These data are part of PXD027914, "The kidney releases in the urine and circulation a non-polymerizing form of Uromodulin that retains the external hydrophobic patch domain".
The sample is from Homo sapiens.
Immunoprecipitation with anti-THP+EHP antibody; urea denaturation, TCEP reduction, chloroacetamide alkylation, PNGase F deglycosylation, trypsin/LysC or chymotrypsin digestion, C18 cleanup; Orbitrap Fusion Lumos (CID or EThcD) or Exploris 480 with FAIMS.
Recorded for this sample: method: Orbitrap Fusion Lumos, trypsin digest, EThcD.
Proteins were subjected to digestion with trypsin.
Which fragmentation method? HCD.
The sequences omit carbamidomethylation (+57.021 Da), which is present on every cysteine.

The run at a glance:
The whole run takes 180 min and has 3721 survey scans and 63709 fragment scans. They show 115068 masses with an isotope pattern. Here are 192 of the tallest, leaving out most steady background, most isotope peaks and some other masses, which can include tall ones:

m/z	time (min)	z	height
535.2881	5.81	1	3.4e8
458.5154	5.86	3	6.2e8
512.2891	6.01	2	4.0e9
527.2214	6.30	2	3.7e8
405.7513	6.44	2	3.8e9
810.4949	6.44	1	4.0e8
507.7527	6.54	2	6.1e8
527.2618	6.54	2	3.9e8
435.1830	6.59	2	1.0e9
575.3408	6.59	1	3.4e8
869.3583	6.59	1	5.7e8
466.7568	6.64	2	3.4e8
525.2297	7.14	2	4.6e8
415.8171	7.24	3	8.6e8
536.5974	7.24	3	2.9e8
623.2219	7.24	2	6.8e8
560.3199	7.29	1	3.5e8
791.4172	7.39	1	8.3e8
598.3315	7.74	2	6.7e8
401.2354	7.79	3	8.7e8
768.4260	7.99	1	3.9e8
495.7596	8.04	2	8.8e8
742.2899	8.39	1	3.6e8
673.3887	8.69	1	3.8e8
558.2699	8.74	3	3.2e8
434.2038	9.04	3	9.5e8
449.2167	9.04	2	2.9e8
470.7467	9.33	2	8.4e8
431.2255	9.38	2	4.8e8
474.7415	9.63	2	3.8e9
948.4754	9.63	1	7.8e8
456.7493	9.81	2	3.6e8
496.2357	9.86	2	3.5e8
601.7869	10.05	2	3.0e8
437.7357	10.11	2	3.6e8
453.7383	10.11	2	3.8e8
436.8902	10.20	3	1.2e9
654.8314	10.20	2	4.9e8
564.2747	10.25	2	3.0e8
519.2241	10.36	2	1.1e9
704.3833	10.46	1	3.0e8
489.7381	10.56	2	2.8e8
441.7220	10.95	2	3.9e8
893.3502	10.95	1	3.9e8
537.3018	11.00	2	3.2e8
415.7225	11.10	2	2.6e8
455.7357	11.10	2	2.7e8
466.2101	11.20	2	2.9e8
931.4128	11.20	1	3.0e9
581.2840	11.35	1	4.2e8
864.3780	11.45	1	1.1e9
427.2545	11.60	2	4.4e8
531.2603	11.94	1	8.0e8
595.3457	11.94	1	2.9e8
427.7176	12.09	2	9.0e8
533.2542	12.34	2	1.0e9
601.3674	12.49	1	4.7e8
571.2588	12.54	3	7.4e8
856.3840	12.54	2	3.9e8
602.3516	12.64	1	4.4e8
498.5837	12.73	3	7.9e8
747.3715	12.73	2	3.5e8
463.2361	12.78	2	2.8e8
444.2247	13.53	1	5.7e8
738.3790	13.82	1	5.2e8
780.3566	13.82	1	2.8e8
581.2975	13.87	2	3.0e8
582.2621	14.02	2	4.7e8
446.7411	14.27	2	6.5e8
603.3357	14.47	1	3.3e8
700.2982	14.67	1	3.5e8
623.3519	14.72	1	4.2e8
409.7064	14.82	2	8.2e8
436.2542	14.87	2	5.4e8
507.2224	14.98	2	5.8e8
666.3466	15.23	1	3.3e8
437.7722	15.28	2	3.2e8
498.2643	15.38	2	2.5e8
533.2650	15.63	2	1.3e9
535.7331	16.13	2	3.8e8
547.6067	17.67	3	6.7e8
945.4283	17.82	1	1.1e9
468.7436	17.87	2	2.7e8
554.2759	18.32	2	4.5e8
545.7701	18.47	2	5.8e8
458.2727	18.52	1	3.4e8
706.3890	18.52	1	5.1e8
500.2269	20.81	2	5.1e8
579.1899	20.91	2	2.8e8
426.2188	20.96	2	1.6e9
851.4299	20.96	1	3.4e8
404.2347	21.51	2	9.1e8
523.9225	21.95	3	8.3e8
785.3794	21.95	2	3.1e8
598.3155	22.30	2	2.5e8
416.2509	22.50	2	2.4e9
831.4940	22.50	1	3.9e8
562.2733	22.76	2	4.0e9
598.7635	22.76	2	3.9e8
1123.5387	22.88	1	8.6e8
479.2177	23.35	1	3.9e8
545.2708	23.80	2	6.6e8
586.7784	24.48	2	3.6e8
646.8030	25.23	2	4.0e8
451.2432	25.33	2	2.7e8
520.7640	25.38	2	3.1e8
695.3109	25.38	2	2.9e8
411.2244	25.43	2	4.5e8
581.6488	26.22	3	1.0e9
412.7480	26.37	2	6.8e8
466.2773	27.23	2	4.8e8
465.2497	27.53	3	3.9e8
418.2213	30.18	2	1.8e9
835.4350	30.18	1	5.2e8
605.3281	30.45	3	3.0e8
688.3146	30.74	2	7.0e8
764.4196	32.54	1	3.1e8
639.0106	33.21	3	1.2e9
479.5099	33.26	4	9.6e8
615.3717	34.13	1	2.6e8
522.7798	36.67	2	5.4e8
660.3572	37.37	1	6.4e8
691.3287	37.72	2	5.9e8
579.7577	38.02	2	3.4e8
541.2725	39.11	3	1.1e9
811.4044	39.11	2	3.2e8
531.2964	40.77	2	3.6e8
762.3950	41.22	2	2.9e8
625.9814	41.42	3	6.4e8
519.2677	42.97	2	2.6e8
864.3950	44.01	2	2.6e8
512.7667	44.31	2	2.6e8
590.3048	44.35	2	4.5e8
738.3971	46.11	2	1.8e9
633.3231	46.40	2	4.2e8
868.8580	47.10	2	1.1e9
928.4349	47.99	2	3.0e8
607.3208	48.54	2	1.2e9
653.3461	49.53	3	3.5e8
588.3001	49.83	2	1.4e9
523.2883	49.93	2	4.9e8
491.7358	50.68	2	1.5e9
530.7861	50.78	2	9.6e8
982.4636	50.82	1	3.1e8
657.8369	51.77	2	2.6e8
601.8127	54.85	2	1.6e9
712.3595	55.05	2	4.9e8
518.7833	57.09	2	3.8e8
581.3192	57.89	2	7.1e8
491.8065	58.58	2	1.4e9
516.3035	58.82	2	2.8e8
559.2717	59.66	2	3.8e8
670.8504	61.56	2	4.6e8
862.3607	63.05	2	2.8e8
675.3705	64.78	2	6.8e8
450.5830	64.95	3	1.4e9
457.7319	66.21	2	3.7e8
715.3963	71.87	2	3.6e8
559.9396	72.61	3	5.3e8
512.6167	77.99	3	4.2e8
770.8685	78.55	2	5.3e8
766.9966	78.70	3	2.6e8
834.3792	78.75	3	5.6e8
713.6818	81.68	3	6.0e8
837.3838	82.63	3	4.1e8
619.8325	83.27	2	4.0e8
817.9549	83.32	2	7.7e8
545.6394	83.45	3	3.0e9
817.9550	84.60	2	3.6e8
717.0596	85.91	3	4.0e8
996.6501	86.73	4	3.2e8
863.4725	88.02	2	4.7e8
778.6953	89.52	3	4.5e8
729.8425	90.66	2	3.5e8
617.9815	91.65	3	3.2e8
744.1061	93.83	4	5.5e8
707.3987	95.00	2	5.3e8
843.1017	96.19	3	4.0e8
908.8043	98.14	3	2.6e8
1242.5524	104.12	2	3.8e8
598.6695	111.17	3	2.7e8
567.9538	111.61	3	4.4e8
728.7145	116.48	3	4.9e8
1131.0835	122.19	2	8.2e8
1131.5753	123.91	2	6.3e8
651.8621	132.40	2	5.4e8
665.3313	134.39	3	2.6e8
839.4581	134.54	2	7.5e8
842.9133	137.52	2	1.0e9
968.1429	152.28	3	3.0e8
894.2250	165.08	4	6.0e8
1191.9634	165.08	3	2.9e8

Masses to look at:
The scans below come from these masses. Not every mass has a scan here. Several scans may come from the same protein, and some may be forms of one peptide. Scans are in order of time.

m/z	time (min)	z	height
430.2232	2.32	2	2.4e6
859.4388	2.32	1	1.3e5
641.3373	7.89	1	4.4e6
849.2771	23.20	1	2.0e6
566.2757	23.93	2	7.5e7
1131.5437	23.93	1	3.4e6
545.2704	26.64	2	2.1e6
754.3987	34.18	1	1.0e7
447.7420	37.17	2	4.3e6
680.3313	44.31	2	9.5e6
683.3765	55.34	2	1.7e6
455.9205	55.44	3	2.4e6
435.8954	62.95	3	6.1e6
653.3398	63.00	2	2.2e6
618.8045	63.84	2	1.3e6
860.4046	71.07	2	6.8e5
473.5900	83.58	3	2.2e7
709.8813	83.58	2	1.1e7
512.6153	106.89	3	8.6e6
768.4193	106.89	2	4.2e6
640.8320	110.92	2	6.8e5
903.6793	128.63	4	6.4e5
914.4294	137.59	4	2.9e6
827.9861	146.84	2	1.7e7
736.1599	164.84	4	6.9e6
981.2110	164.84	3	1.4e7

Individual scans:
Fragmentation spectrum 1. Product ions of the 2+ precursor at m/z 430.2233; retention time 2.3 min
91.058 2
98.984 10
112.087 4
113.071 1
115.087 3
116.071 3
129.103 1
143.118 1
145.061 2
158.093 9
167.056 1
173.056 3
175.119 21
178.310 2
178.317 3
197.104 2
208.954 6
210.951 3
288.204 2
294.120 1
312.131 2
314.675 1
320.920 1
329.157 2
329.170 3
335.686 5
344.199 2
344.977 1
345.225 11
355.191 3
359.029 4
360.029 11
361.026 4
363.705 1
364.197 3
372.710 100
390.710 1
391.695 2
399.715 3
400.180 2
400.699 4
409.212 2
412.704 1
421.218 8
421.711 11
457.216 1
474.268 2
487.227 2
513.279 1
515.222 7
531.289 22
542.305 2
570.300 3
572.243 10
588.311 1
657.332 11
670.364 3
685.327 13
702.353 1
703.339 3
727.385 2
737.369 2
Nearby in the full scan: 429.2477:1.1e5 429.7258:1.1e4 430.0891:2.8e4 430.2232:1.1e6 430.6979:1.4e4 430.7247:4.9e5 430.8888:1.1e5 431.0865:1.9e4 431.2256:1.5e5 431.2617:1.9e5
Fragment assignments: y1 +R = 175.119; y2 +L = 288.204; y3 +G = 345.225; y4 +E = 474.268; y5 +G = 531.289; y6++ +R = 344.199; y7++ +G = 372.710; b2 +DG = 173.056; b3 +R = 329.157; b5 +GE = 515.222; b6 +G = 572.243; b7 +L = 685.327; y1-NH3 = 158.093; y5-H2O = 513.279; y6-NH3 = 670.364; y6-NH3++ = 335.686; y7-NH3 = 727.385; y7-H2O++ = 363.705; y7-NH3++ = 364.197; b3-NH3 = 312.131; a2 = 145.061; a5 = 487.227; a7 = 657.332; precursor-H2O++ = 421.218; precursor-NH3++ = 421.711; imm(R-NH3) = 112.087
Plausible peptides:
1. DGRGEGLR, secure, 99%
Source protein: Inter-alpha-trypsin inhibitor heavy chain H4 (ITIH4, Q14624)

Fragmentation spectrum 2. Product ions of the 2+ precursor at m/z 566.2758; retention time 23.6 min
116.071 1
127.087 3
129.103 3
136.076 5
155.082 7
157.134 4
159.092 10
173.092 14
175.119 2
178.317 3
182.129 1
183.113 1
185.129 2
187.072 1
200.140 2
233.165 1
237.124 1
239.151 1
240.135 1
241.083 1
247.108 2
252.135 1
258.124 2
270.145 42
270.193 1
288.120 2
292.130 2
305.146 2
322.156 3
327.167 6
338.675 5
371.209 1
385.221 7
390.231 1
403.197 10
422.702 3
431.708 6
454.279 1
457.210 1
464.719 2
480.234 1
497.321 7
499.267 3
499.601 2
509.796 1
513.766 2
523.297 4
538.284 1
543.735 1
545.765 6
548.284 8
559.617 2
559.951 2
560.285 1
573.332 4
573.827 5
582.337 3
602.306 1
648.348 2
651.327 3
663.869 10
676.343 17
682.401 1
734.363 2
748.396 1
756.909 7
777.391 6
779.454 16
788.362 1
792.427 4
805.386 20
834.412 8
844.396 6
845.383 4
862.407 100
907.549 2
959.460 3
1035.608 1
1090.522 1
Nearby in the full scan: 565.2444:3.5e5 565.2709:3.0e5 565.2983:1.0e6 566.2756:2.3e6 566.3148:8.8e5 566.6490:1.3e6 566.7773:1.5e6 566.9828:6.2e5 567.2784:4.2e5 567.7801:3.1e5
Fragment assignments: y2 +PG = 173.092; y3 +P = 270.145; y4 +G = 327.167; b2 +RL = 270.193; b3 +D = 385.221; b4 +Y = 548.284; b5 +Q = 676.343; b5++ = 338.675; b6 +E = 805.386; b6++ = 403.197; b7 +G = 862.407; b7++ = 431.708; b8 +P = 959.460; b8++ = 480.234; y2-H2O = 155.082; y3-H2O = 252.135; b6-NH3 = 788.362; b7-H2O = 844.396; b7-NH3 = 845.383; b7-H2O++ = 422.702; a5 = 648.348; a6 = 777.391; a7 = 834.412; int(EG) = 187.072; int(YQ) = 292.130; imm(Y) = 136.076
Plausible peptides:
1. RLDYQEGPPG, secure, 99%
Source protein: Inter-alpha-trypsin inhibitor heavy chain H4 (ITIH4, Q14624)

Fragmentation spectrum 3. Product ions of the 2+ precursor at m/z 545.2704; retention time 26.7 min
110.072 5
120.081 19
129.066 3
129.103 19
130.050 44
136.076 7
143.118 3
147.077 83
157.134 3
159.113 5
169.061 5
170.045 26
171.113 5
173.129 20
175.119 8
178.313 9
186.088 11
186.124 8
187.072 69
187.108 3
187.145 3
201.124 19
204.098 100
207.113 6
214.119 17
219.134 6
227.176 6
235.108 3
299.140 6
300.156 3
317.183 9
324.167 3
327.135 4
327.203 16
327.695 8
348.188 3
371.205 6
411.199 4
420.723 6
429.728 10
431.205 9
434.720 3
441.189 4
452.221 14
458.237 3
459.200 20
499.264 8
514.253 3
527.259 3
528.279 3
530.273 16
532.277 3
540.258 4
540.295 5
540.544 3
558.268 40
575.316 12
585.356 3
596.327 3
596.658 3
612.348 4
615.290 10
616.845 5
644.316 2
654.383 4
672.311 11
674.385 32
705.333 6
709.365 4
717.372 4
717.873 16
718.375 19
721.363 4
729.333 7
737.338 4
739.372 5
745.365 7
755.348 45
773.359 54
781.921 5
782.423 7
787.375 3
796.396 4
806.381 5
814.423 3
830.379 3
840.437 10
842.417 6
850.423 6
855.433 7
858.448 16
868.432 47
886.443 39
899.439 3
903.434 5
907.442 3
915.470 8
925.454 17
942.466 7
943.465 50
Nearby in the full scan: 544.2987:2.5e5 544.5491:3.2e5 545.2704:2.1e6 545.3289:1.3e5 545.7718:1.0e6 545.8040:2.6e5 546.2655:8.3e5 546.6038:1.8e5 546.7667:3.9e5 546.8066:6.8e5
Fragment assignments: y1 +Q = 147.077; y2 +G = 204.098; y3 +L = 317.183; y6 +GGT = 532.277; y9 +SHV = 855.433; y10 +S = 942.466; b2 +FS = 235.108; b4 +SH = 459.200; b5 +V = 558.268; b6 +G = 615.290; b7 +G = 672.311; b8 +T = 773.359; b9 +L = 886.443; b10 +G = 943.465; y1-H2O = 129.066; y1-NH3 = 130.050; y2-H2O = 186.088; y2-NH3 = 187.072; y3-NH3 = 300.156; b4-H2O = 441.189; b5-H2O = 540.258; b6-H2O++ = 299.140; b8-H2O = 755.348; b9-H2O = 868.432; b9-H2O++ = 434.720; b10-H2O = 925.454; a2 = 207.113; a4 = 431.205; a5 = 530.273; a7 = 644.316; a8 = 745.365; a9 = 858.448; a10 = 915.470; int(LG-CO) = 143.118; int(LG) = 171.113; int(VGG) = 214.119; int(SHV) = 324.167; int(SSHV) = 411.199; imm(H) = 110.072; imm(F) = 120.081
Plausible peptides:
1. FSSHVGGTLGQ, secure, 99%
Source protein: Inter-alpha-trypsin inhibitor heavy chain H4 (ITIH4, Q14624)

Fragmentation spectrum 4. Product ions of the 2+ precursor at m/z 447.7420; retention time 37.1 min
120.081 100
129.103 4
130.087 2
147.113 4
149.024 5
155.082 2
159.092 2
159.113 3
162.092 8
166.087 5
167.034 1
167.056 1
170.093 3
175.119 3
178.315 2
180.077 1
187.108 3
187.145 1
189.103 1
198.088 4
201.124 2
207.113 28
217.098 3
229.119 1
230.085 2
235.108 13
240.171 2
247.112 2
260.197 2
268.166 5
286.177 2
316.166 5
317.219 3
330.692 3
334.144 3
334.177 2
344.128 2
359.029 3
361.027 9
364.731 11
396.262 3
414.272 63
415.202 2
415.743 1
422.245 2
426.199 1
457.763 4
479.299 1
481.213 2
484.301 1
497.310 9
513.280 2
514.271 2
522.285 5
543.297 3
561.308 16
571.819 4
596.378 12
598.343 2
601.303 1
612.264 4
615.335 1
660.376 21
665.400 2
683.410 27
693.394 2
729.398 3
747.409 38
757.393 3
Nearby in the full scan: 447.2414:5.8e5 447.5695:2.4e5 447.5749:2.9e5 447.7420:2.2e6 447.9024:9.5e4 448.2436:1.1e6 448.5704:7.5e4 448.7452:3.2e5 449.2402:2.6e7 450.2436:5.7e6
Fragment assignments: y1 +K = 147.113; y2 +L = 260.197; y3 +G = 317.219; y4 +P = 414.272; y5 +M[+15.9949] = 561.308; y6 +V = 660.376; y6++ = 330.692; y7 +S = 747.409; b2 +FS = 235.108; b3 +V = 334.177; b4 +M[+15.9949] = 481.213; y1-H2O = 129.103; y1-NH3 = 130.087; y4-H2O = 396.262; y5-CH4SO = 497.310; y6-CH4SO = 596.378; y7-CH4SO = 683.410; y7-H2O = 729.398; b2-H2O = 217.098; b3-H2O = 316.166; a2 = 207.113; precursor-CH4SO++ = 415.743; int(PG) = 155.082; int(SV-CO) = 159.113; int(SV) = 187.108; int(VM[+15.9949]) = 247.112; int(PGL) = 268.166; int(SVM[+15.9949]) = 334.144; int(M[+15.9949]PGL) = 415.202; imm(F) = 120.081
Plausible peptides:
1. FSVM[+15.9949]PGLK, secure, 99%
Source protein: Inter-alpha-trypsin inhibitor heavy chain H4 (ITIH4, Q14624)

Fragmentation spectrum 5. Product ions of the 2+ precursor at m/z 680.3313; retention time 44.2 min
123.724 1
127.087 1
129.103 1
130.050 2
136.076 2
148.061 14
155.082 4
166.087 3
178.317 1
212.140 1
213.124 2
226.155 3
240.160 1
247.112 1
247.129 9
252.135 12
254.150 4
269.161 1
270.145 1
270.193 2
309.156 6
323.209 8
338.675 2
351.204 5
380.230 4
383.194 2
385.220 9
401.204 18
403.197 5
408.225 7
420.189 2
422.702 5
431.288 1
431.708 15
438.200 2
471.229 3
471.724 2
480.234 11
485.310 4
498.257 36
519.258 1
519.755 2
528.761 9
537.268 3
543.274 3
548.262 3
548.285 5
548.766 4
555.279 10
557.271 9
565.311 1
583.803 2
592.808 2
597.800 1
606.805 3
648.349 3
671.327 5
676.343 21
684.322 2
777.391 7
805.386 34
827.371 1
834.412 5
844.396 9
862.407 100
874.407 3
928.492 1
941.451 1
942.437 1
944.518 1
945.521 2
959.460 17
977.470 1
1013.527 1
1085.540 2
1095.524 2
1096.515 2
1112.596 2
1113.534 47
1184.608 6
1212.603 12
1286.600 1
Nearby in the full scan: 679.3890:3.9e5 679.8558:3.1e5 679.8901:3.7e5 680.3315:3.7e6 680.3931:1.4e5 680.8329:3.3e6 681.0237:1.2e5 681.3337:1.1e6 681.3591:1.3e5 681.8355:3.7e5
Relative to scan 2, this peptide measures about 228.11 Da heavier. The peaks in common include scan 2's b4, b5, b6, b6++, b7, b7++, b8 and b8++. Shifted by that mass: that scan's y2 to 401.204 (y4 here), y3 to 498.257 (y5 here), y4 to 555.279 (y6 here).
Fragment assignments: y1 +E = 148.061; y2 +V = 247.129; y4 +PG = 401.204; y5 +P = 498.257; y6 +G = 555.279; y7 +E = 684.322; b2 +RL = 270.193; b3 +D = 385.220; b4 +Y = 548.285; b5 +Q = 676.343; b6 +E = 805.386; b6++ = 403.197; b7 +G = 862.407; b7++ = 431.708; b8 +P = 959.460; b8++ = 480.234; b9++ +P = 528.761; b10 +G = 1113.534; b10++ = 557.271; b11 +V = 1212.603; b11++ = 606.805; y1-H2O = 130.050; y4-H2O = 383.194; y6-H2O = 537.268; b7-H2O = 844.396; b7-H2O++ = 422.702; b8-H2O = 941.451; b8-NH3 = 942.437; b8-H2O++ = 471.229; b8-NH3++ = 471.724; b9-H2O++ = 519.755; b10-H2O = 1095.524; b10-NH3 = 1096.515; b10-H2O++ = 548.262; b11-H2O++ = 597.800; a5 = 648.349; a6 = 777.391; a7 = 834.412; a10 = 1085.540; a11 = 1184.608; precursor-H2O++ = 671.327; int(GP-CO) = 127.087; int(GP) = 155.082; int(GPP) = 252.135; int(PGV) = 254.150; int(GPPG) = 309.156; int(PPGV) = 351.204; imm(Y) = 136.076; b10-H2O++ isotope = 548.766
Plausible peptides:
1. RLDYQEGPPGVE, secure, 99%
Source protein: Inter-alpha-trypsin inhibitor heavy chain H4 (ITIH4, Q14624)

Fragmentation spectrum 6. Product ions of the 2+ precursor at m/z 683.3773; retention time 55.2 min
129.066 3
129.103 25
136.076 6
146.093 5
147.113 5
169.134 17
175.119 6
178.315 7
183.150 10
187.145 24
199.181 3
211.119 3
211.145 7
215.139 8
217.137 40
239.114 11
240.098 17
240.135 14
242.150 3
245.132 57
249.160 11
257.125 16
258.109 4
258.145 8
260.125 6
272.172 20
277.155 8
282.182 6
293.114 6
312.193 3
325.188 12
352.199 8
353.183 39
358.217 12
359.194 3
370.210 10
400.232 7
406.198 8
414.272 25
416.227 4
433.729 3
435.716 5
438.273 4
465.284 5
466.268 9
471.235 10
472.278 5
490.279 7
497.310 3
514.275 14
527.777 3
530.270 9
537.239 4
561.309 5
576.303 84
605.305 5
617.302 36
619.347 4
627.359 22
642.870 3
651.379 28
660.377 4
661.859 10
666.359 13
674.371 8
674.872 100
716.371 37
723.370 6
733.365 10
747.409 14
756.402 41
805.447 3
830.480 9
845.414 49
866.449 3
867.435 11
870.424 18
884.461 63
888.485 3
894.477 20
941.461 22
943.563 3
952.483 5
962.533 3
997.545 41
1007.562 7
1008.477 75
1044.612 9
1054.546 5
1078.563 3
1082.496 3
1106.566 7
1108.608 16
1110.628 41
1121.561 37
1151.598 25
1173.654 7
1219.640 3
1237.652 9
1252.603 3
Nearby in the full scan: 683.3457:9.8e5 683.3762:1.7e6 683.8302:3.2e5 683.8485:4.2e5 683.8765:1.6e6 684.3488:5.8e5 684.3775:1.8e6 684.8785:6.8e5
Relative to scan 4, the neutral mass is about 471.27 Da heavier. The peaks in common include that scan's y1, y4, y5, y6 and y7. Shifted by that mass: that scan's b3 to 805.447 (b7 here), b4 to 952.483 (b8 here).
Fragment assignments: y1 +K = 147.113; y4 +PGL = 414.272; y5 +M[+15.9949] = 561.309; y6 +V = 660.377; y7 +S = 747.409; y8 +F = 894.477; y9 +L = 1007.562; y10 +T = 1108.608; y11 +E = 1237.652; b2 +KE = 258.145; b3 +T = 359.194; b4 +L = 472.278; b5 +F = 619.347; b7 +SV = 805.447; b8 +M[+15.9949] = 952.483; b10 +PG = 1106.566; b11 +L = 1219.640; y1-H2O = 129.103; y5-CH4SO = 497.310; y8-CH4SO = 830.480; y9-CH4SO = 943.563; y10-CH4SO = 1044.612; y11-CH4SO = 1173.654; b2-H2O = 240.135; b8-CH4SO = 888.485; a10 = 1078.563; precursor-CH4SO++ = 651.379; precursor-H2O++ = 674.371
Plausible peptides:
1. KETLFSVM[+15.9949]PGLK, secure, 99%
Source protein: Inter-alpha-trypsin inhibitor heavy chain H4 (ITIH4, Q14624)

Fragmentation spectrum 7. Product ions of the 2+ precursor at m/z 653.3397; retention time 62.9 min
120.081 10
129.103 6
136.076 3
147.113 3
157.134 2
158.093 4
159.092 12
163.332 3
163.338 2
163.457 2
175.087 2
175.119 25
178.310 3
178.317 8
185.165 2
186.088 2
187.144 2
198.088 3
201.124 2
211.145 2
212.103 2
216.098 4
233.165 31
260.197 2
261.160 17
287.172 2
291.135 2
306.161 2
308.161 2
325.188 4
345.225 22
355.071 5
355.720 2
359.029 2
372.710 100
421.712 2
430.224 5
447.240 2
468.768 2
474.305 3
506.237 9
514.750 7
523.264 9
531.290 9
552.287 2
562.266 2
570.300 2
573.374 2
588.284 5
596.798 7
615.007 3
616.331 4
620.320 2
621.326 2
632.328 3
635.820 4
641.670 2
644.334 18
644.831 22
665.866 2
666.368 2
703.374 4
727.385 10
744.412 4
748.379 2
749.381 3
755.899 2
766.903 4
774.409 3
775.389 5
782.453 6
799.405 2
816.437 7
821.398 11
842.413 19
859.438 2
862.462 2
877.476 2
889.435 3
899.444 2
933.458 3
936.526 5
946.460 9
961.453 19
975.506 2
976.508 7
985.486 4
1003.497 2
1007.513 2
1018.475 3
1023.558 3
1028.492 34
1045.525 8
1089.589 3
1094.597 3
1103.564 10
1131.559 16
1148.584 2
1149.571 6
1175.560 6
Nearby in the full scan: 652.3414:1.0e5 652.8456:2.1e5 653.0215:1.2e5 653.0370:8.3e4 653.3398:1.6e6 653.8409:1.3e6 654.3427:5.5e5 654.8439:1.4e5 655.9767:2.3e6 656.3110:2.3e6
Relative to scan 1, the neutral mass is about 446.23 Da heavier. Recurring here: that scan's y1, y3, y5 and y7++. Moved by the same mass: that scan's b3 to 775.389 (b6 here), b5 to 961.453 (b8 here), b6 to 1018.475 (b9 here), b7 to 1131.559 (b10 here).
Fragment assignments: y1 +R = 175.119; y3 +GL = 345.225; y5 +GE = 531.290; y7 +GR = 744.412; y7++ = 372.710; y8 +D = 859.438; y8++ = 430.224; y9 +W = 1045.525; y9++ = 523.264; y10++ +F = 596.798; b2 +LF = 261.160; b3 +W = 447.240; b4 +D = 562.266; b6 +GR = 775.389; b8 +GE = 961.453; b9 +G = 1018.475; b10 +L = 1131.559; y1-NH3 = 158.093; y7-NH3 = 727.385; y8-NH3 = 842.413; y8-NH3++ = 421.712; y9-NH3 = 1028.492; y9-NH3++ = 514.750; y10-NH3 = 1175.560; y10-NH3++ = 588.284; a2 = 233.165; a8 = 933.458; a10 = 1103.564; precursor-H2O++ = 644.334; precursor-NH3++ = 644.831; imm(F) = 120.081; imm(W) = 159.092
Plausible peptides:
1. LFWDGRGEGLR, secure, 99%
Source protein: Inter-alpha-trypsin inhibitor heavy chain H4 (ITIH4, Q14624)

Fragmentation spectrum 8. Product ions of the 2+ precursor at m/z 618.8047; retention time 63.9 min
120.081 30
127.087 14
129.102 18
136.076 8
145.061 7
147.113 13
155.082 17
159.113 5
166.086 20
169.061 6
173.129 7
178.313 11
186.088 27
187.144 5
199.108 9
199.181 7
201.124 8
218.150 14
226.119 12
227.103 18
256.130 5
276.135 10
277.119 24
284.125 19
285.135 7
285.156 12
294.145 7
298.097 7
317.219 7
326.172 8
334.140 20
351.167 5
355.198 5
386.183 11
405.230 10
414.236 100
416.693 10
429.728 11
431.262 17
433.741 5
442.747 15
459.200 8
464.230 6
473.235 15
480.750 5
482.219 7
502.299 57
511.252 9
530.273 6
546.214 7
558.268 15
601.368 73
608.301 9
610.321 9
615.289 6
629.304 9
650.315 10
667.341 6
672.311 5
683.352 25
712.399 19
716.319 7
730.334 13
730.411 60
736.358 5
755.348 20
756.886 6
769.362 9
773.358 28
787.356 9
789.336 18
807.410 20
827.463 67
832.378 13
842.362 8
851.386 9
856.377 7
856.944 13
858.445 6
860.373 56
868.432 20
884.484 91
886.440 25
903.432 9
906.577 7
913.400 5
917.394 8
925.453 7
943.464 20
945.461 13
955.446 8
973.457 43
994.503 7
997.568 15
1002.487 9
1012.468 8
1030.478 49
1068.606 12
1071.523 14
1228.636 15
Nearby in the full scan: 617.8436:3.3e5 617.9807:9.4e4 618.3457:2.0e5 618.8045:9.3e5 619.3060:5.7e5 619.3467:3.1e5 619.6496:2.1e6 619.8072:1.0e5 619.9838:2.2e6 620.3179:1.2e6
Relative to scan 3, the neutral mass is about 147.07 Da heavier. Recurring here: scan 3's b4, b5, b6, b7, b8, b9 and b10. Shifted by that mass: that scan's y1 to 294.145 (y2 here), y2 to 351.167 (y3 here).
Fragment assignments: y1 +F = 166.086; y2 +Q = 294.145; y3 +G = 351.167; b4 = 459.200; b5 +V = 558.268; b6 +G = 615.289; b7 +G = 672.311; b8 +T = 773.358; b9 +L = 886.440; b10 +G = 943.464; b11 +Q = 1071.523; y2-H2O = 276.135; y2-NH3 = 277.119; y3-NH3 = 334.140; b8-H2O = 755.348; b9-H2O = 868.432; b10-H2O = 925.453; a5 = 530.273; a9 = 858.445; imm(F) = 120.081
Plausible peptides:
1. FSSHVGGTLGQF, secure, 99%
Source protein: Inter-alpha-trypsin inhibitor heavy chain H4 (ITIH4, Q14624)

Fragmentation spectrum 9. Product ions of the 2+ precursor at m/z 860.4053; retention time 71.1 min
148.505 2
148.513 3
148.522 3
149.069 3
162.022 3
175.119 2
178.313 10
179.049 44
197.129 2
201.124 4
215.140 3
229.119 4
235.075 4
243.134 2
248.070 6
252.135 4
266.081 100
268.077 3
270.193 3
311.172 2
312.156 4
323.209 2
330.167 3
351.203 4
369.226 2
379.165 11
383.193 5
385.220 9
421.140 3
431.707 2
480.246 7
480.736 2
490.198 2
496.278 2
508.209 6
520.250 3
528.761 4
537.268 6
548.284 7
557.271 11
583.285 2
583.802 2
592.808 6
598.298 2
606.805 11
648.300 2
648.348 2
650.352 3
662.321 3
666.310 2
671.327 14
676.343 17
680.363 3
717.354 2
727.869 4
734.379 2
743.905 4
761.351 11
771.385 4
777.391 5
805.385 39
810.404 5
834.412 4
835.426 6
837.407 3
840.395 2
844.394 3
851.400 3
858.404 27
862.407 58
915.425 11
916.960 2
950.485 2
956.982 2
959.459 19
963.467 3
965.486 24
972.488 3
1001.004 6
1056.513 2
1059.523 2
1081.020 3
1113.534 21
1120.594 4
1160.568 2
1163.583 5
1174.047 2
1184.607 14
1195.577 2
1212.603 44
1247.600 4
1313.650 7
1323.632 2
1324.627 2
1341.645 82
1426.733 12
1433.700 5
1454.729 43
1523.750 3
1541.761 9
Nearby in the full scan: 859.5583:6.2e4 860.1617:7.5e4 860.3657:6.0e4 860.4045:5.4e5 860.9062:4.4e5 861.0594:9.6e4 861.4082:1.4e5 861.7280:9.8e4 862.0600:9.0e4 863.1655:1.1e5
Against scan 5, this peptide measures about 360.15 Da heavier. Recurring here: scan 5's b7, b7++, b8, b9++, b10, b10++, b11 and b11++. Moved by the same mass: scan 5's y1 to 508.209 (y4 here), y4 to 761.351 (y7 here), y5 to 858.404 (y8 here), y6 to 915.425 (y9 here).
Fragment assignments: y1 +C = 179.049; y2 +S = 266.081; y3 +I = 379.165; y4 +E = 508.209; y7 +PGV = 761.351; y8 +P = 858.404; y9 +G = 915.425; b2 +RL = 270.193; b3 +D = 385.220; b4 +Y = 548.284; b5 +Q = 676.343; b6 +E = 805.385; b7 +G = 862.407; b7++ = 431.707; b8 +P = 959.459; b9 +P = 1056.513; b9++ = 528.761; b10 +G = 1113.534; b10++ = 557.271; b11 +V = 1212.603; b11++ = 606.805; b12 +E = 1341.645; b12++ = 671.327; b13 +I = 1454.729; b13++ = 727.869; b14 +S = 1541.761; b14++ = 771.385; y2-H2O = 248.070; y4-H2O = 490.198; y8-H2O = 840.395; b7-H2O = 844.394; b9-NH3++ = 520.250; b11-NH3 = 1195.577; b11-NH3++ = 598.298; b12-H2O = 1323.632; b12-NH3 = 1324.627; b12-H2O++ = 662.321; b14-H2O = 1523.750; a5 = 648.348; a6 = 777.391; a7 = 834.412; a11 = 1184.607; a12 = 1313.650; a13 = 1426.733; precursor-H2O++ = 851.400; int(IS) = 201.124; int(EI-CO) = 215.140; int(LD) = 229.119; int(EI) = 243.134; int(GPP) = 252.135; int(EIS-H2O) = 312.156; int(EIS) = 330.167; int(PPGV) = 351.203; int(PGVE) = 383.193; int(PPGVE) = 480.246; int(PGVEI) = 496.278
Plausible peptides:
1. RLDYQEGPPGVEISC, secure, 99%
Source protein: Inter-alpha-trypsin inhibitor heavy chain H4 (ITIH4, Q14624)

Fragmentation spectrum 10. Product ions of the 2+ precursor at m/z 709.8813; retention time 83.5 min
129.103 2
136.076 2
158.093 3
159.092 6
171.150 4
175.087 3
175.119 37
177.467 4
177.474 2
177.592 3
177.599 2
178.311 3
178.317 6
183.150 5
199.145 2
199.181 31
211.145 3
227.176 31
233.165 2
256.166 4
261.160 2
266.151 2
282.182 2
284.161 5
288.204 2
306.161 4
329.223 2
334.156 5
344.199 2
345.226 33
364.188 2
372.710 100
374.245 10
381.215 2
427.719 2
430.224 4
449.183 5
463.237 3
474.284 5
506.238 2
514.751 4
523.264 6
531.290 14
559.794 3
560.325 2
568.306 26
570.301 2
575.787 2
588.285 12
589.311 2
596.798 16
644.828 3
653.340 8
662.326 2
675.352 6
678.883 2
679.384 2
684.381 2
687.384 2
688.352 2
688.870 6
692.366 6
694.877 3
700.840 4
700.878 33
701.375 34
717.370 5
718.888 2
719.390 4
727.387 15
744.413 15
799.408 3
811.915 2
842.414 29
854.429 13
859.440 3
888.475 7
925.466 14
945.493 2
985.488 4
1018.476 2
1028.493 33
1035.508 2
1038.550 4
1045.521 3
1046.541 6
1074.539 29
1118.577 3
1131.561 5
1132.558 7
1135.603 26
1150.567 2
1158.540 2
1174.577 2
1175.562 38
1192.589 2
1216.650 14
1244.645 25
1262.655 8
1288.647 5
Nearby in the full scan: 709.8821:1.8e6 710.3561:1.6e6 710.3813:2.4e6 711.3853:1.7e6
Against scan 7, the neutral mass is about 113.08 Da heavier. Shared peaks include scan 7's y5, y7, y7++, y8, y8++, y9, y9++ and y10++. Shifted by that mass: that scan's b2 to 374.245 (b3 here), b3 to 560.325 (b4 here), b4 to 675.352 (b5 here), b6 to 888.475 (b7 here), b8 to 1074.539 (b9 here).
Fragment assignments: y1 +R = 175.119; y2 +L = 288.204; y3 +G = 345.226; y5 +GE = 531.290; y6++ +R = 344.199; y7 +G = 744.413; y7++ = 372.710; y8 +D = 859.440; y8++ = 430.224; y9 +W = 1045.521; y9++ = 523.264; y10 +F = 1192.589; y10++ = 596.798; y11++ +L = 653.340; b2 +LL = 227.176; b3 +F = 374.245; b4 +W = 560.325; b5 +D = 675.352; b7 +GR = 888.475; b8 +G = 945.493; b9 +E = 1074.539; b10 +G = 1131.561; b11 +L = 1244.645; y1-NH3 = 158.093; y7-NH3 = 727.387; y8-NH3 = 842.414; y9-NH3 = 1028.493; y9-NH3++ = 514.751; y10-H2O = 1174.577; y10-NH3 = 1175.562; y10-NH3++ = 588.285; y11-NH3 = 1288.647; y11-NH3++ = 644.828; a2 = 199.181; a9 = 1046.541; a11 = 1216.650; precursor-H2O++ = 700.878; precursor-NH3++ = 701.375; int(LF-CO) = 233.165; int(LF) = 261.160; int(FW-CO) = 306.161; int(FW) = 334.156; int(FWD) = 449.183; imm(W) = 159.092; b10 isotope = 1132.558
Plausible peptides:
1. LLFWDGRGEGLR, secure, 99%
Source protein: Inter-alpha-trypsin inhibitor heavy chain H4 (ITIH4, Q14624)

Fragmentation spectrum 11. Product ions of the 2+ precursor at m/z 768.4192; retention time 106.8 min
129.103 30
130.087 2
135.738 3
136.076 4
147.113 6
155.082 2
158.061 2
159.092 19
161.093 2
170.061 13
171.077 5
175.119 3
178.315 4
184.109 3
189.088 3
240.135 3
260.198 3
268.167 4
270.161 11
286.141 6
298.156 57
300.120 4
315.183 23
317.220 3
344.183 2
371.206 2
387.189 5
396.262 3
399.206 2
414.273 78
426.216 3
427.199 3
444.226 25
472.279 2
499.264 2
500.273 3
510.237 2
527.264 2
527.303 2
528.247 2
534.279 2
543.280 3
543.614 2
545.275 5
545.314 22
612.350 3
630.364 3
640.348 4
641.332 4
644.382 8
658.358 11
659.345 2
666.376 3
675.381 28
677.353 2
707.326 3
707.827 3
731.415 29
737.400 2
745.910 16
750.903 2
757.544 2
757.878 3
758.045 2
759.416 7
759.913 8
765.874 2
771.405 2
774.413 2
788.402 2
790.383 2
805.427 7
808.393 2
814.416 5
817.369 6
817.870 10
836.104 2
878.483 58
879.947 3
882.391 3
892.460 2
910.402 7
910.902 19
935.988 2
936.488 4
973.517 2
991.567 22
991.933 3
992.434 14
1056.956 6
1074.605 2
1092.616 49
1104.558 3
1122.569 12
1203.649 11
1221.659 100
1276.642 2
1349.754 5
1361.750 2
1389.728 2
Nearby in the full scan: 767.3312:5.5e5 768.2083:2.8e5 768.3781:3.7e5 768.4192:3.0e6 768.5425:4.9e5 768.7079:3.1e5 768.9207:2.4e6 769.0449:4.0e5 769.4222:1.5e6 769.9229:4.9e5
Against scan 6, this peptide measures about 170.08 Da heavier. The peaks in common include that scan's y1 and y4. Shifted by that mass: that scan's b8 to 1122.569 (b9 here), b10 to 1276.642 (b11 here), b11 to 1389.728 (b12 here).
Fragment assignments: y1 +K = 147.113; y2 +L = 260.198; y3 +G = 317.220; y4 +P = 414.273; y5 +M = 545.314; y6 +V = 644.382; y7 +S = 731.415; y8 +F = 878.483; y9 +L = 991.567; y10 +T = 1092.616; y11 +E = 1221.659; y12 +K = 1349.754; y12++ = 675.381; b2 +WK = 315.183; b3 +E = 444.226; b4 +T = 545.275; b5 +L = 658.358; b6 +F = 805.427; b7 +S = 892.460; b9 +VM = 1122.569; b11 +PG = 1276.642; b12 +L = 1389.728; y1-H2O = 129.103; y1-NH3 = 130.087; y4-H2O = 396.262; y10-H2O = 1074.605; y11-H2O = 1203.649; y12-H2O++ = 666.376; b2-NH3 = 298.156; b3-H2O = 426.216; b3-NH3 = 427.199; b4-H2O = 527.264; b4-NH3 = 528.247; b5-H2O = 640.348; b5-NH3 = 641.332; b6-NH3 = 788.402; b8-H2O = 973.517; b9-H2O = 1104.558; a5 = 630.364; precursor-H2O++ = 759.416; precursor-NH3++ = 759.913; int(PG) = 155.082; int(PGL) = 268.167; int(ETL) = 344.183; int(MPGL) = 399.206; int(KETL) = 472.279; imm(W) = 159.092
Plausible peptides:
1. WKETLFSVMPGLK, secure, 99%
Source protein: Inter-alpha-trypsin inhibitor heavy chain H4 (ITIH4, Q14624)

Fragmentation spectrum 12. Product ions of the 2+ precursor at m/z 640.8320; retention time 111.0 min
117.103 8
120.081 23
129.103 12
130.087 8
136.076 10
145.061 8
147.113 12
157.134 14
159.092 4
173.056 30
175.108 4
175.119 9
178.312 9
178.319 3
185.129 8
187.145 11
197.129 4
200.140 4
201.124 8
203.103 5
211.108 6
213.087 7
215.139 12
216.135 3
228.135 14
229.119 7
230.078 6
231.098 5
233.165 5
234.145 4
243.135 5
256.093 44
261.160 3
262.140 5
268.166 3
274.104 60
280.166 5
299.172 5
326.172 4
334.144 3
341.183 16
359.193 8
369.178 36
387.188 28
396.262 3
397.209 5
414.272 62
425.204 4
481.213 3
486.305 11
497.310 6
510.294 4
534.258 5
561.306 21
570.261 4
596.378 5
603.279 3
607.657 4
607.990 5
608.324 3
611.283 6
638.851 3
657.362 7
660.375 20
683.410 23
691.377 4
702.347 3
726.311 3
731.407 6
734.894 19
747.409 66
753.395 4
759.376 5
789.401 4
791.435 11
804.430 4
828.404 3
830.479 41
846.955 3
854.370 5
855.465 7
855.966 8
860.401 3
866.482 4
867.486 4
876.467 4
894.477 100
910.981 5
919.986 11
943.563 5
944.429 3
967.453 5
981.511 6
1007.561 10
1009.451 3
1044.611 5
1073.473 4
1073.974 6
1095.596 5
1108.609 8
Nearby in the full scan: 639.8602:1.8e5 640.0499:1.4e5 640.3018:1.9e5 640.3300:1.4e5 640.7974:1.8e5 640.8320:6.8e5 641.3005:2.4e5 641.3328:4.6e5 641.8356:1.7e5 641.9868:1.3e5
Against scan 6, the neutral mass is about 85.09 Da lighter. Recurring here: that scan's y1, y4, y5, y6, y7, y8, y9 and y10. Moved by the same mass: that scan's b2 to 173.056 (b1 here), b3 to 274.104 (b2 here), b4 to 387.188 (b3 here), b5 to 534.258 (b4 here).
Fragment assignments: y1 +K = 147.113; y4 +PGL = 414.272; y5 +M[+15.9949] = 561.306; y6 +V = 660.375; y7 +S = 747.409; y8 +F = 894.477; y9 +L = 1007.561; y10 +T = 1108.609; b1 +[+43.0058]-E = 173.056; b2 +T = 274.104; b3 +L = 387.188; b4 +F = 534.258; y1-H2O = 129.103; y1-NH3 = 130.087; y4-H2O = 396.262; y5-CH4SO = 497.310; y6-CH4SO = 596.378; y7-CH4SO = 683.410; y8-CH4SO = 830.479; y8-H2O = 876.467; y9-CH4SO = 943.563; y10-CH4SO = 1044.611; b2-H2O = 256.093; b3-H2O = 369.178; b5-H2O = 603.279; b6-H2O = 702.347; a1 = 145.061; a3 = 359.193; int(TL-CO) = 187.145; int(TL-H2O) = 197.129; int(TL) = 215.139; int(LF-CO) = 233.165; int(LF) = 261.160; int(PGL) = 268.166; int(SVM[+15.9949]) = 334.144; int(FSVM[+15.9949]) = 481.213; imm(F) = 120.081
Plausible peptides:
1. [+43.0058]-ETLFSVM[+15.9949]PGLK, probable, 90%
Source protein: Inter-alpha-trypsin inhibitor heavy chain H4 (ITIH4, Q14624)

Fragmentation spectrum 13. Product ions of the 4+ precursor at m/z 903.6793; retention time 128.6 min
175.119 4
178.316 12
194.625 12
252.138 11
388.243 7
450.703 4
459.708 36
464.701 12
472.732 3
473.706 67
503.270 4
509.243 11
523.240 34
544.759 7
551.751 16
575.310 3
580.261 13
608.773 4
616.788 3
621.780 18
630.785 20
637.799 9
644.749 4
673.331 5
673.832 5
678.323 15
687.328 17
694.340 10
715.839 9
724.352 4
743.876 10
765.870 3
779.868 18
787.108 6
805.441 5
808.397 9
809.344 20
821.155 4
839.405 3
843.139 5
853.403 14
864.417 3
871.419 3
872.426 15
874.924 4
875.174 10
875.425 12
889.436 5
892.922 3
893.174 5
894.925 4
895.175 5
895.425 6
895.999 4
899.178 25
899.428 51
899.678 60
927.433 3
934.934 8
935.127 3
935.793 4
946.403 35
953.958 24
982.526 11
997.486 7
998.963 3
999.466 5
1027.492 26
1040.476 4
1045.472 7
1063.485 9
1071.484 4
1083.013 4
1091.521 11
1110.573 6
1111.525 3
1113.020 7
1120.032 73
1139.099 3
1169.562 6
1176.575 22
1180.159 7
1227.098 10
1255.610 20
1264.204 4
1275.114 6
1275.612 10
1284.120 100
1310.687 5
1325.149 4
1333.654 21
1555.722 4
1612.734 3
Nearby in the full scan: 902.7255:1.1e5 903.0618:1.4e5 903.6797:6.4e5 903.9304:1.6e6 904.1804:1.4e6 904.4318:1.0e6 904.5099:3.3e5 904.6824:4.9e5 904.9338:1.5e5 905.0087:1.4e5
Fragment assignments: y1 +R = 175.119; y3 +GR = 388.243; y3++ = 194.625; y4 +D = 503.270; y4++ = 252.138; y9++ = 472.732; y11++ +GS = 544.759; y12++ +W = 637.799; y13++ +L = 694.340; y14++ +V = 743.876; y15++ +E = 808.397; y16++ +Q = 872.426; y17++ +Y = 953.958; y18++ +F = 1027.492; y19++ +Q = 1091.521; y20++ +G = 1120.032; y21++ +L = 1176.575; y22++ +T = 1227.098; y23++ +G = 1255.610; y24++ +G = 1284.120; y25++ +V = 1333.654; y25+++ = 889.436; y26+++ +H = 935.127; y32++++ = 874.924; b7 = 809.344; b8 +H = 946.403; b8++ = 473.706; b9 +V = 1045.472; b9++ = 523.240; b10++ +G = 551.751; b11++ +G = 580.261; b12++ +T = 630.785; b13++ +L = 687.328; b14++ +G = 715.839; b15++ +Q = 779.868; b16++ +F = 853.403; b17++ +Y = 934.934; b18++ +Q = 998.963; b19++ +E = 1063.485; b20++ +V = 1113.020; b21++ +L = 1169.562; b30++ = 1612.734; y9-NH3 = 927.433; y11-NH3 = 1071.484; y19-NH3++ = 1083.013; y20-NH3++ = 1111.525; y24-H2O++ = 1275.114; y24-NH3++ = 1275.612; y25-NH3++ = 1325.149; b8-H2O++ = 464.701; b12-H2O++ = 621.780; b13-H2O++ = 678.323; precursor-H2O++++ = 899.178; precursor-NH3++++ = 899.428; y32++++ isotope = 875.174; y32++++ 2nd isotope = 875.425; precursor-NH3++++ isotope = 899.678; b18++ isotope = 999.466
Plausible peptides:
1. DTDRFSSHVGGTLGQFYQEVLWGSPAASDDGRR, secure, 99%
Source protein: Inter-alpha-trypsin inhibitor heavy chain H4 (ITIH4, Q14624)

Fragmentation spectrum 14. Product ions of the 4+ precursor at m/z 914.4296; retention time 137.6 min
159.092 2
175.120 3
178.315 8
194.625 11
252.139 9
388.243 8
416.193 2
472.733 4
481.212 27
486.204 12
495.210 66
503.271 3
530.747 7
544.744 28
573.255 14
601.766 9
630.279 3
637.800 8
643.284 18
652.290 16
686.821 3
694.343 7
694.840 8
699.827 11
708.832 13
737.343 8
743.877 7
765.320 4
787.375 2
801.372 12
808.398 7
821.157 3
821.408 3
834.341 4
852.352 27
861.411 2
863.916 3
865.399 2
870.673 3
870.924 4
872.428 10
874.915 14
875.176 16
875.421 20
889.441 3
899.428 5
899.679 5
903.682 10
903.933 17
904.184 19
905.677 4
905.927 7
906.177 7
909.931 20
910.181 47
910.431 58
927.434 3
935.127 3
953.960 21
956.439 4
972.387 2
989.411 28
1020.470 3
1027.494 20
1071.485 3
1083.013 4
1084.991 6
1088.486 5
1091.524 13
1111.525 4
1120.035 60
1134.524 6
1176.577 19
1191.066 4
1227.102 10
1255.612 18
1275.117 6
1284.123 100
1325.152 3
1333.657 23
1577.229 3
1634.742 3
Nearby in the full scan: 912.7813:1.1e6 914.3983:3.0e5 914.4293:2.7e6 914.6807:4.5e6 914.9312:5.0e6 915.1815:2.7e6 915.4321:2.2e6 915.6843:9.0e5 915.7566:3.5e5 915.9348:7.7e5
Against scan 13, this peptide measures about 43.00 Da heavier. Recurring here: scan 13's y19++, y20++, y21++, y22++, y23++, y25++, y25+++ and y26+++. Shifted by that mass, divided by the ion's charge: scan 13's b7 to 852.352, b8 to 989.411, b8++ to 495.210, b9 to 1088.486, b9++ to 544.744.
Fragment assignments: y1 +R = 175.120; y3 +GR = 388.243; y3++ = 194.625; y4 +D = 503.271; y4++ = 252.139; y9++ = 472.733; y12++ +WGS = 637.800; y13++ +L = 694.343; y14++ +V = 743.877; y15++ +E = 808.398; y16++ +Q = 872.428; y17++ +Y = 953.960; y18++ +F = 1027.494; y19++ +Q = 1091.524; y20++ +G = 1120.035; y21++ +L = 1176.577; y22++ +T = 1227.102; y23++ +G = 1255.612; y25++ +VG = 1333.657; y25+++ = 889.441; y26+++ +H = 935.127; b6 = 765.320; b7 +S = 852.352; b8 +H = 989.411; b8++ = 495.210; b9 +V = 1088.486; b9++ = 544.744; b10++ +G = 573.255; b11++ +G = 601.766; b12++ +T = 652.290; b13++ +L = 708.832; b14++ +G = 737.343; b15++ +Q = 801.372; b16++ +F = 874.915; b17++ +Y = 956.439; b18++ +Q = 1020.470; b19++ +E = 1084.991; b20++ +V = 1134.524; b21++ +L = 1191.066; b23+++ +WG = 875.421; y9-NH3 = 927.434; y11-NH3 = 1071.485; y16-NH3++ = 863.916; y19-NH3++ = 1083.013; y20-NH3++ = 1111.525; y25-NH3++ = 1325.152; b7-H2O = 834.341; b8-NH3 = 972.387; b8-H2O++ = 486.204; b12-H2O++ = 643.284; b13-H2O++ = 699.827; precursor-H2O++++ = 909.931; precursor-NH3++++ = 910.181; imm(W) = 159.092; y13++ isotope = 694.840; precursor-NH3++++ isotope = 910.431
Plausible peptides:
1. [+43.0058]-DTDRFSSHVGGTLGQFYQEVLWGSPAASDDGRR, favoured, 65%
Source protein: Inter-alpha-trypsin inhibitor heavy chain H4 (ITIH4, Q14624), if the peptide is right

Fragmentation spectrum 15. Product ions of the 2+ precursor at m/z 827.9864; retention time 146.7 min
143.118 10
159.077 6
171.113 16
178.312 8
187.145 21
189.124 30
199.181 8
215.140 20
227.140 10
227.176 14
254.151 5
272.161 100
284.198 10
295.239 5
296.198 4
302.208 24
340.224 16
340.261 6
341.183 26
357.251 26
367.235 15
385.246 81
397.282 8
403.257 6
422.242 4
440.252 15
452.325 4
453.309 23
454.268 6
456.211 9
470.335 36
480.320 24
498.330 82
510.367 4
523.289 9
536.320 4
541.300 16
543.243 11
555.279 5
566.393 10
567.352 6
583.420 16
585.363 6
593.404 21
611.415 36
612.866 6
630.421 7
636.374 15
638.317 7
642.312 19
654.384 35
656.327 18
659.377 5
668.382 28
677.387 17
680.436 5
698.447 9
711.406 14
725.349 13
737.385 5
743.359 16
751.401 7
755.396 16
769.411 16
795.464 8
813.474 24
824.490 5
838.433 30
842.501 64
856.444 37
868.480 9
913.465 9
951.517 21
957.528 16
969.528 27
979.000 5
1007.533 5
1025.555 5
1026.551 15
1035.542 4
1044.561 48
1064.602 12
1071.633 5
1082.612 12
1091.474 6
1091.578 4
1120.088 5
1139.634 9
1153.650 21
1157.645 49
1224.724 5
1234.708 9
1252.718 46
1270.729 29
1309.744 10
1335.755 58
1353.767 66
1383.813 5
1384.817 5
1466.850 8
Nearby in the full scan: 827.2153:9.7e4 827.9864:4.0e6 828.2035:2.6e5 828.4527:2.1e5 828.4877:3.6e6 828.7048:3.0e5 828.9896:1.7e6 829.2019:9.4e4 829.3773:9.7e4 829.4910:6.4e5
Fragment assignments: y2 +GL = 189.124; y3 +I = 302.208; y4 +T = 403.257; y6 +KV = 630.421; y8 +PD = 842.501; y9 +D = 957.528; y10 +S = 1044.561; y11 +L = 1157.645; y12 +L = 1270.729; y13 +L = 1383.813; b2 +TG = 159.077; b3 +L = 272.161; b4 +L = 385.246; b5 +L = 498.330; b6 +L = 611.415; b7 +S = 698.447; b8 +D = 813.474; b10 +PD = 1025.555; b11 +K = 1153.650; b12 +V = 1252.718; b13 +T = 1353.767; b13++ = 677.387; b14 +I = 1466.850; y2-H2O = 171.113; y3-H2O = 284.198; y8-H2O = 824.490; y10-H2O = 1026.551; y11-H2O = 1139.634; b3-H2O = 254.151; b4-H2O = 367.235; b5-H2O = 480.320; b6-H2O = 593.404; b7-H2O = 680.436; b8-H2O = 795.464; b12-H2O = 1234.708; b13-H2O = 1335.755; b13-H2O++ = 668.382; a4 = 357.251; a5 = 470.335; a6 = 583.420; a12 = 1224.724; int(TI-CO) = 187.145; int(LL-CO) = 199.181; int(TI) = 215.140; int(LL) = 227.176; int(LLL) = 340.261; int(PDK) = 341.183; int(GLLL) = 397.282; int(PDKV) = 440.252; int(DPDK) = 456.211; int(PDKVT) = 541.300; int(PDKVTI) = 654.384; y13 isotope = 1384.817
Plausible peptides:
1. TGLLLLSDPDKVTIGL, secure, 99%
Source protein: Inter-alpha-trypsin inhibitor heavy chain H4 (ITIH4, Q14624)

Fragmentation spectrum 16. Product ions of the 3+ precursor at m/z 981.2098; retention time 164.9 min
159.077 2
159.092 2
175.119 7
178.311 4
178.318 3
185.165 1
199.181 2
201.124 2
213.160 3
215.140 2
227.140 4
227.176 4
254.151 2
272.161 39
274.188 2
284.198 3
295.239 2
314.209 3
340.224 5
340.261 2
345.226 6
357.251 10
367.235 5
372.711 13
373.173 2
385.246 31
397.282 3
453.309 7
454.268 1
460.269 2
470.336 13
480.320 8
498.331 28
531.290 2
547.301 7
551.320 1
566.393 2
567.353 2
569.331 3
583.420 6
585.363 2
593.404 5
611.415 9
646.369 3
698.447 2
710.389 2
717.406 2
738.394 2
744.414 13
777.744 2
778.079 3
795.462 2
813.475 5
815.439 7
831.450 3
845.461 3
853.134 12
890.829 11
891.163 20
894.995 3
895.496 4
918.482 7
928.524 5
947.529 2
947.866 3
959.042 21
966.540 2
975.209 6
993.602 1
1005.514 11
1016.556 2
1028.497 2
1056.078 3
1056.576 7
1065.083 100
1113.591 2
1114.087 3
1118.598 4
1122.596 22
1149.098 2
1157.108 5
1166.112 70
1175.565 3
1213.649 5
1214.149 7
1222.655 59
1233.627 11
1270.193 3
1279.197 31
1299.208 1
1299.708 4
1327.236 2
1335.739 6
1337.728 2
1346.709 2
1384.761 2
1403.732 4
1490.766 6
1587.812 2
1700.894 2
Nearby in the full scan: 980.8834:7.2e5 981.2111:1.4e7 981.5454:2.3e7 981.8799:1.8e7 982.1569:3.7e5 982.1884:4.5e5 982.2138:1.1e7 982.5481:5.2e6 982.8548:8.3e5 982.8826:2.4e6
Relative to scan 15, the neutral mass is about 1286.65 Da heavier. Shared peaks include that scan's b2, b3, b4, b5, b6, b7 and b8.
Fragment assignments: y1 +R = 175.119; y3 +GL = 345.226; y5 +GE = 531.290; y7 +GR = 744.414; y7++ = 372.711; y13++ = 738.394; y15++ +TI = 845.461; y16++ +V = 894.995; y17++ +K = 959.042; y18++ +D = 1016.556; y19++ +P = 1065.083; y20++ +D = 1122.596; y21++ +S = 1166.112; y22++ +L = 1222.655; y23++ +L = 1279.197; y24++ +L = 1335.739; y24+++ = 890.829; y25+++ +L = 928.524; y26+++ +G = 947.529; b2 +TG = 159.077; b3 +L = 272.161; b4 +L = 385.246; b5 +L = 498.331; b6 +L = 611.415; b7 +S = 698.447; b8 +D = 813.475; b24++ = 1299.208; y9-NH3 = 1028.497; y10-NH3 = 1175.565; y19-H2O++ = 1056.078; y19-NH3++ = 1056.576; y20-H2O++ = 1113.591; y20-NH3++ = 1114.087; y21-H2O++ = 1157.108; y22-H2O++ = 1213.649; y22-NH3++ = 1214.149; y23-H2O++ = 1270.193; y24-NH3++ = 1327.236; b3-H2O = 254.151; b4-H2O = 367.235; b5-H2O = 480.320; b6-H2O = 593.404; b8-H2O = 795.462; a4 = 357.251; a5 = 470.336; a6 = 583.420; precursor-H2O+++ = 975.209; int(LL-CO) = 199.181; int(LS) = 201.124; int(TI) = 215.140; int(LL) = 227.176; int(GLL) = 284.198; int(LLS) = 314.209; int(LLL) = 340.261; int(GLLL) = 397.282; imm(W) = 159.092; y24+++ isotope = 891.163; y16++ isotope = 895.496; y26+++ isotope = 947.866; b24++ isotope = 1299.708
Plausible peptides:
1. TGLLLLSDPDKVTIGLLFWDGRGEGLR, secure, 99%
Source protein: Inter-alpha-trypsin inhibitor heavy chain H4 (ITIH4, Q14624)

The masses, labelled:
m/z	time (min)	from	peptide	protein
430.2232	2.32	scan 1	DGRGEGLR	ITIH4
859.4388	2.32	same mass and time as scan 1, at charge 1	DGRGEGLR	ITIH4
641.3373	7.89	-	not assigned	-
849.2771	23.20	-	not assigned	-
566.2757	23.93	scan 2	RLDYQEGPPG	ITIH4
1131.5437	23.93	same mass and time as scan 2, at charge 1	RLDYQEGPPG	ITIH4
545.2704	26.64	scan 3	FSSHVGGTLGQ	ITIH4
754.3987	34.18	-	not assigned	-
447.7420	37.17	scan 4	FSVM[+15.9949]PGLK	ITIH4
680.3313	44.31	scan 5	RLDYQEGPPGVE	ITIH4
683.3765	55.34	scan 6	KETLFSVM[+15.9949]PGLK	ITIH4
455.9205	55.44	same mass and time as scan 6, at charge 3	KETLFSVM[+15.9949]PGLK	ITIH4
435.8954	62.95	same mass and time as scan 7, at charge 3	LFWDGRGEGLR	ITIH4
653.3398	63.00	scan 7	LFWDGRGEGLR	ITIH4
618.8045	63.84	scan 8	FSSHVGGTLGQF	ITIH4
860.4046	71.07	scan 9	RLDYQEGPPGVEISC	ITIH4
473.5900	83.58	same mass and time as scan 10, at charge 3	LLFWDGRGEGLR	ITIH4
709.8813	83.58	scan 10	LLFWDGRGEGLR	ITIH4
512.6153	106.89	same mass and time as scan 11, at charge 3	WKETLFSVMPGLK	ITIH4
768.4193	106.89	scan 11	WKETLFSVMPGLK	ITIH4
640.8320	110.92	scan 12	[+43.0058]-ETLFSVM[+15.9949]PGLK	ITIH4
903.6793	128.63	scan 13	DTDRFSSHVGGTLGQFYQEVLWGSPAASDDGRR	ITIH4
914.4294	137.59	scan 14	[+43.0058]-DTDRFSSHVGGTLGQFYQEVLWGSPAASDDGRR (uncertain)	ITIH4, if the peptide is right
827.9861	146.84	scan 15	TGLLLLSDPDKVTIGL	ITIH4
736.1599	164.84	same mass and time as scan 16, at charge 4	TGLLLLSDPDKVTIGLLFWDGRGEGLR	ITIH4
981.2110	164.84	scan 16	TGLLLLSDPDKVTIGLLFWDGRGEGLR	ITIH4

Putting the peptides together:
- Scans 1, 2, 3, 4, 5, 6, 7, 8, 9, 10, 11, 12, 13, 15 and 16: 15 peptides of Inter-alpha-trypsin inhibitor heavy chain H4 (ITIH4, Q14624). These scans cover residues 814-826, 832-858, 863-895 and 911-925 of its 930 residues. Scan 14 may belong here too.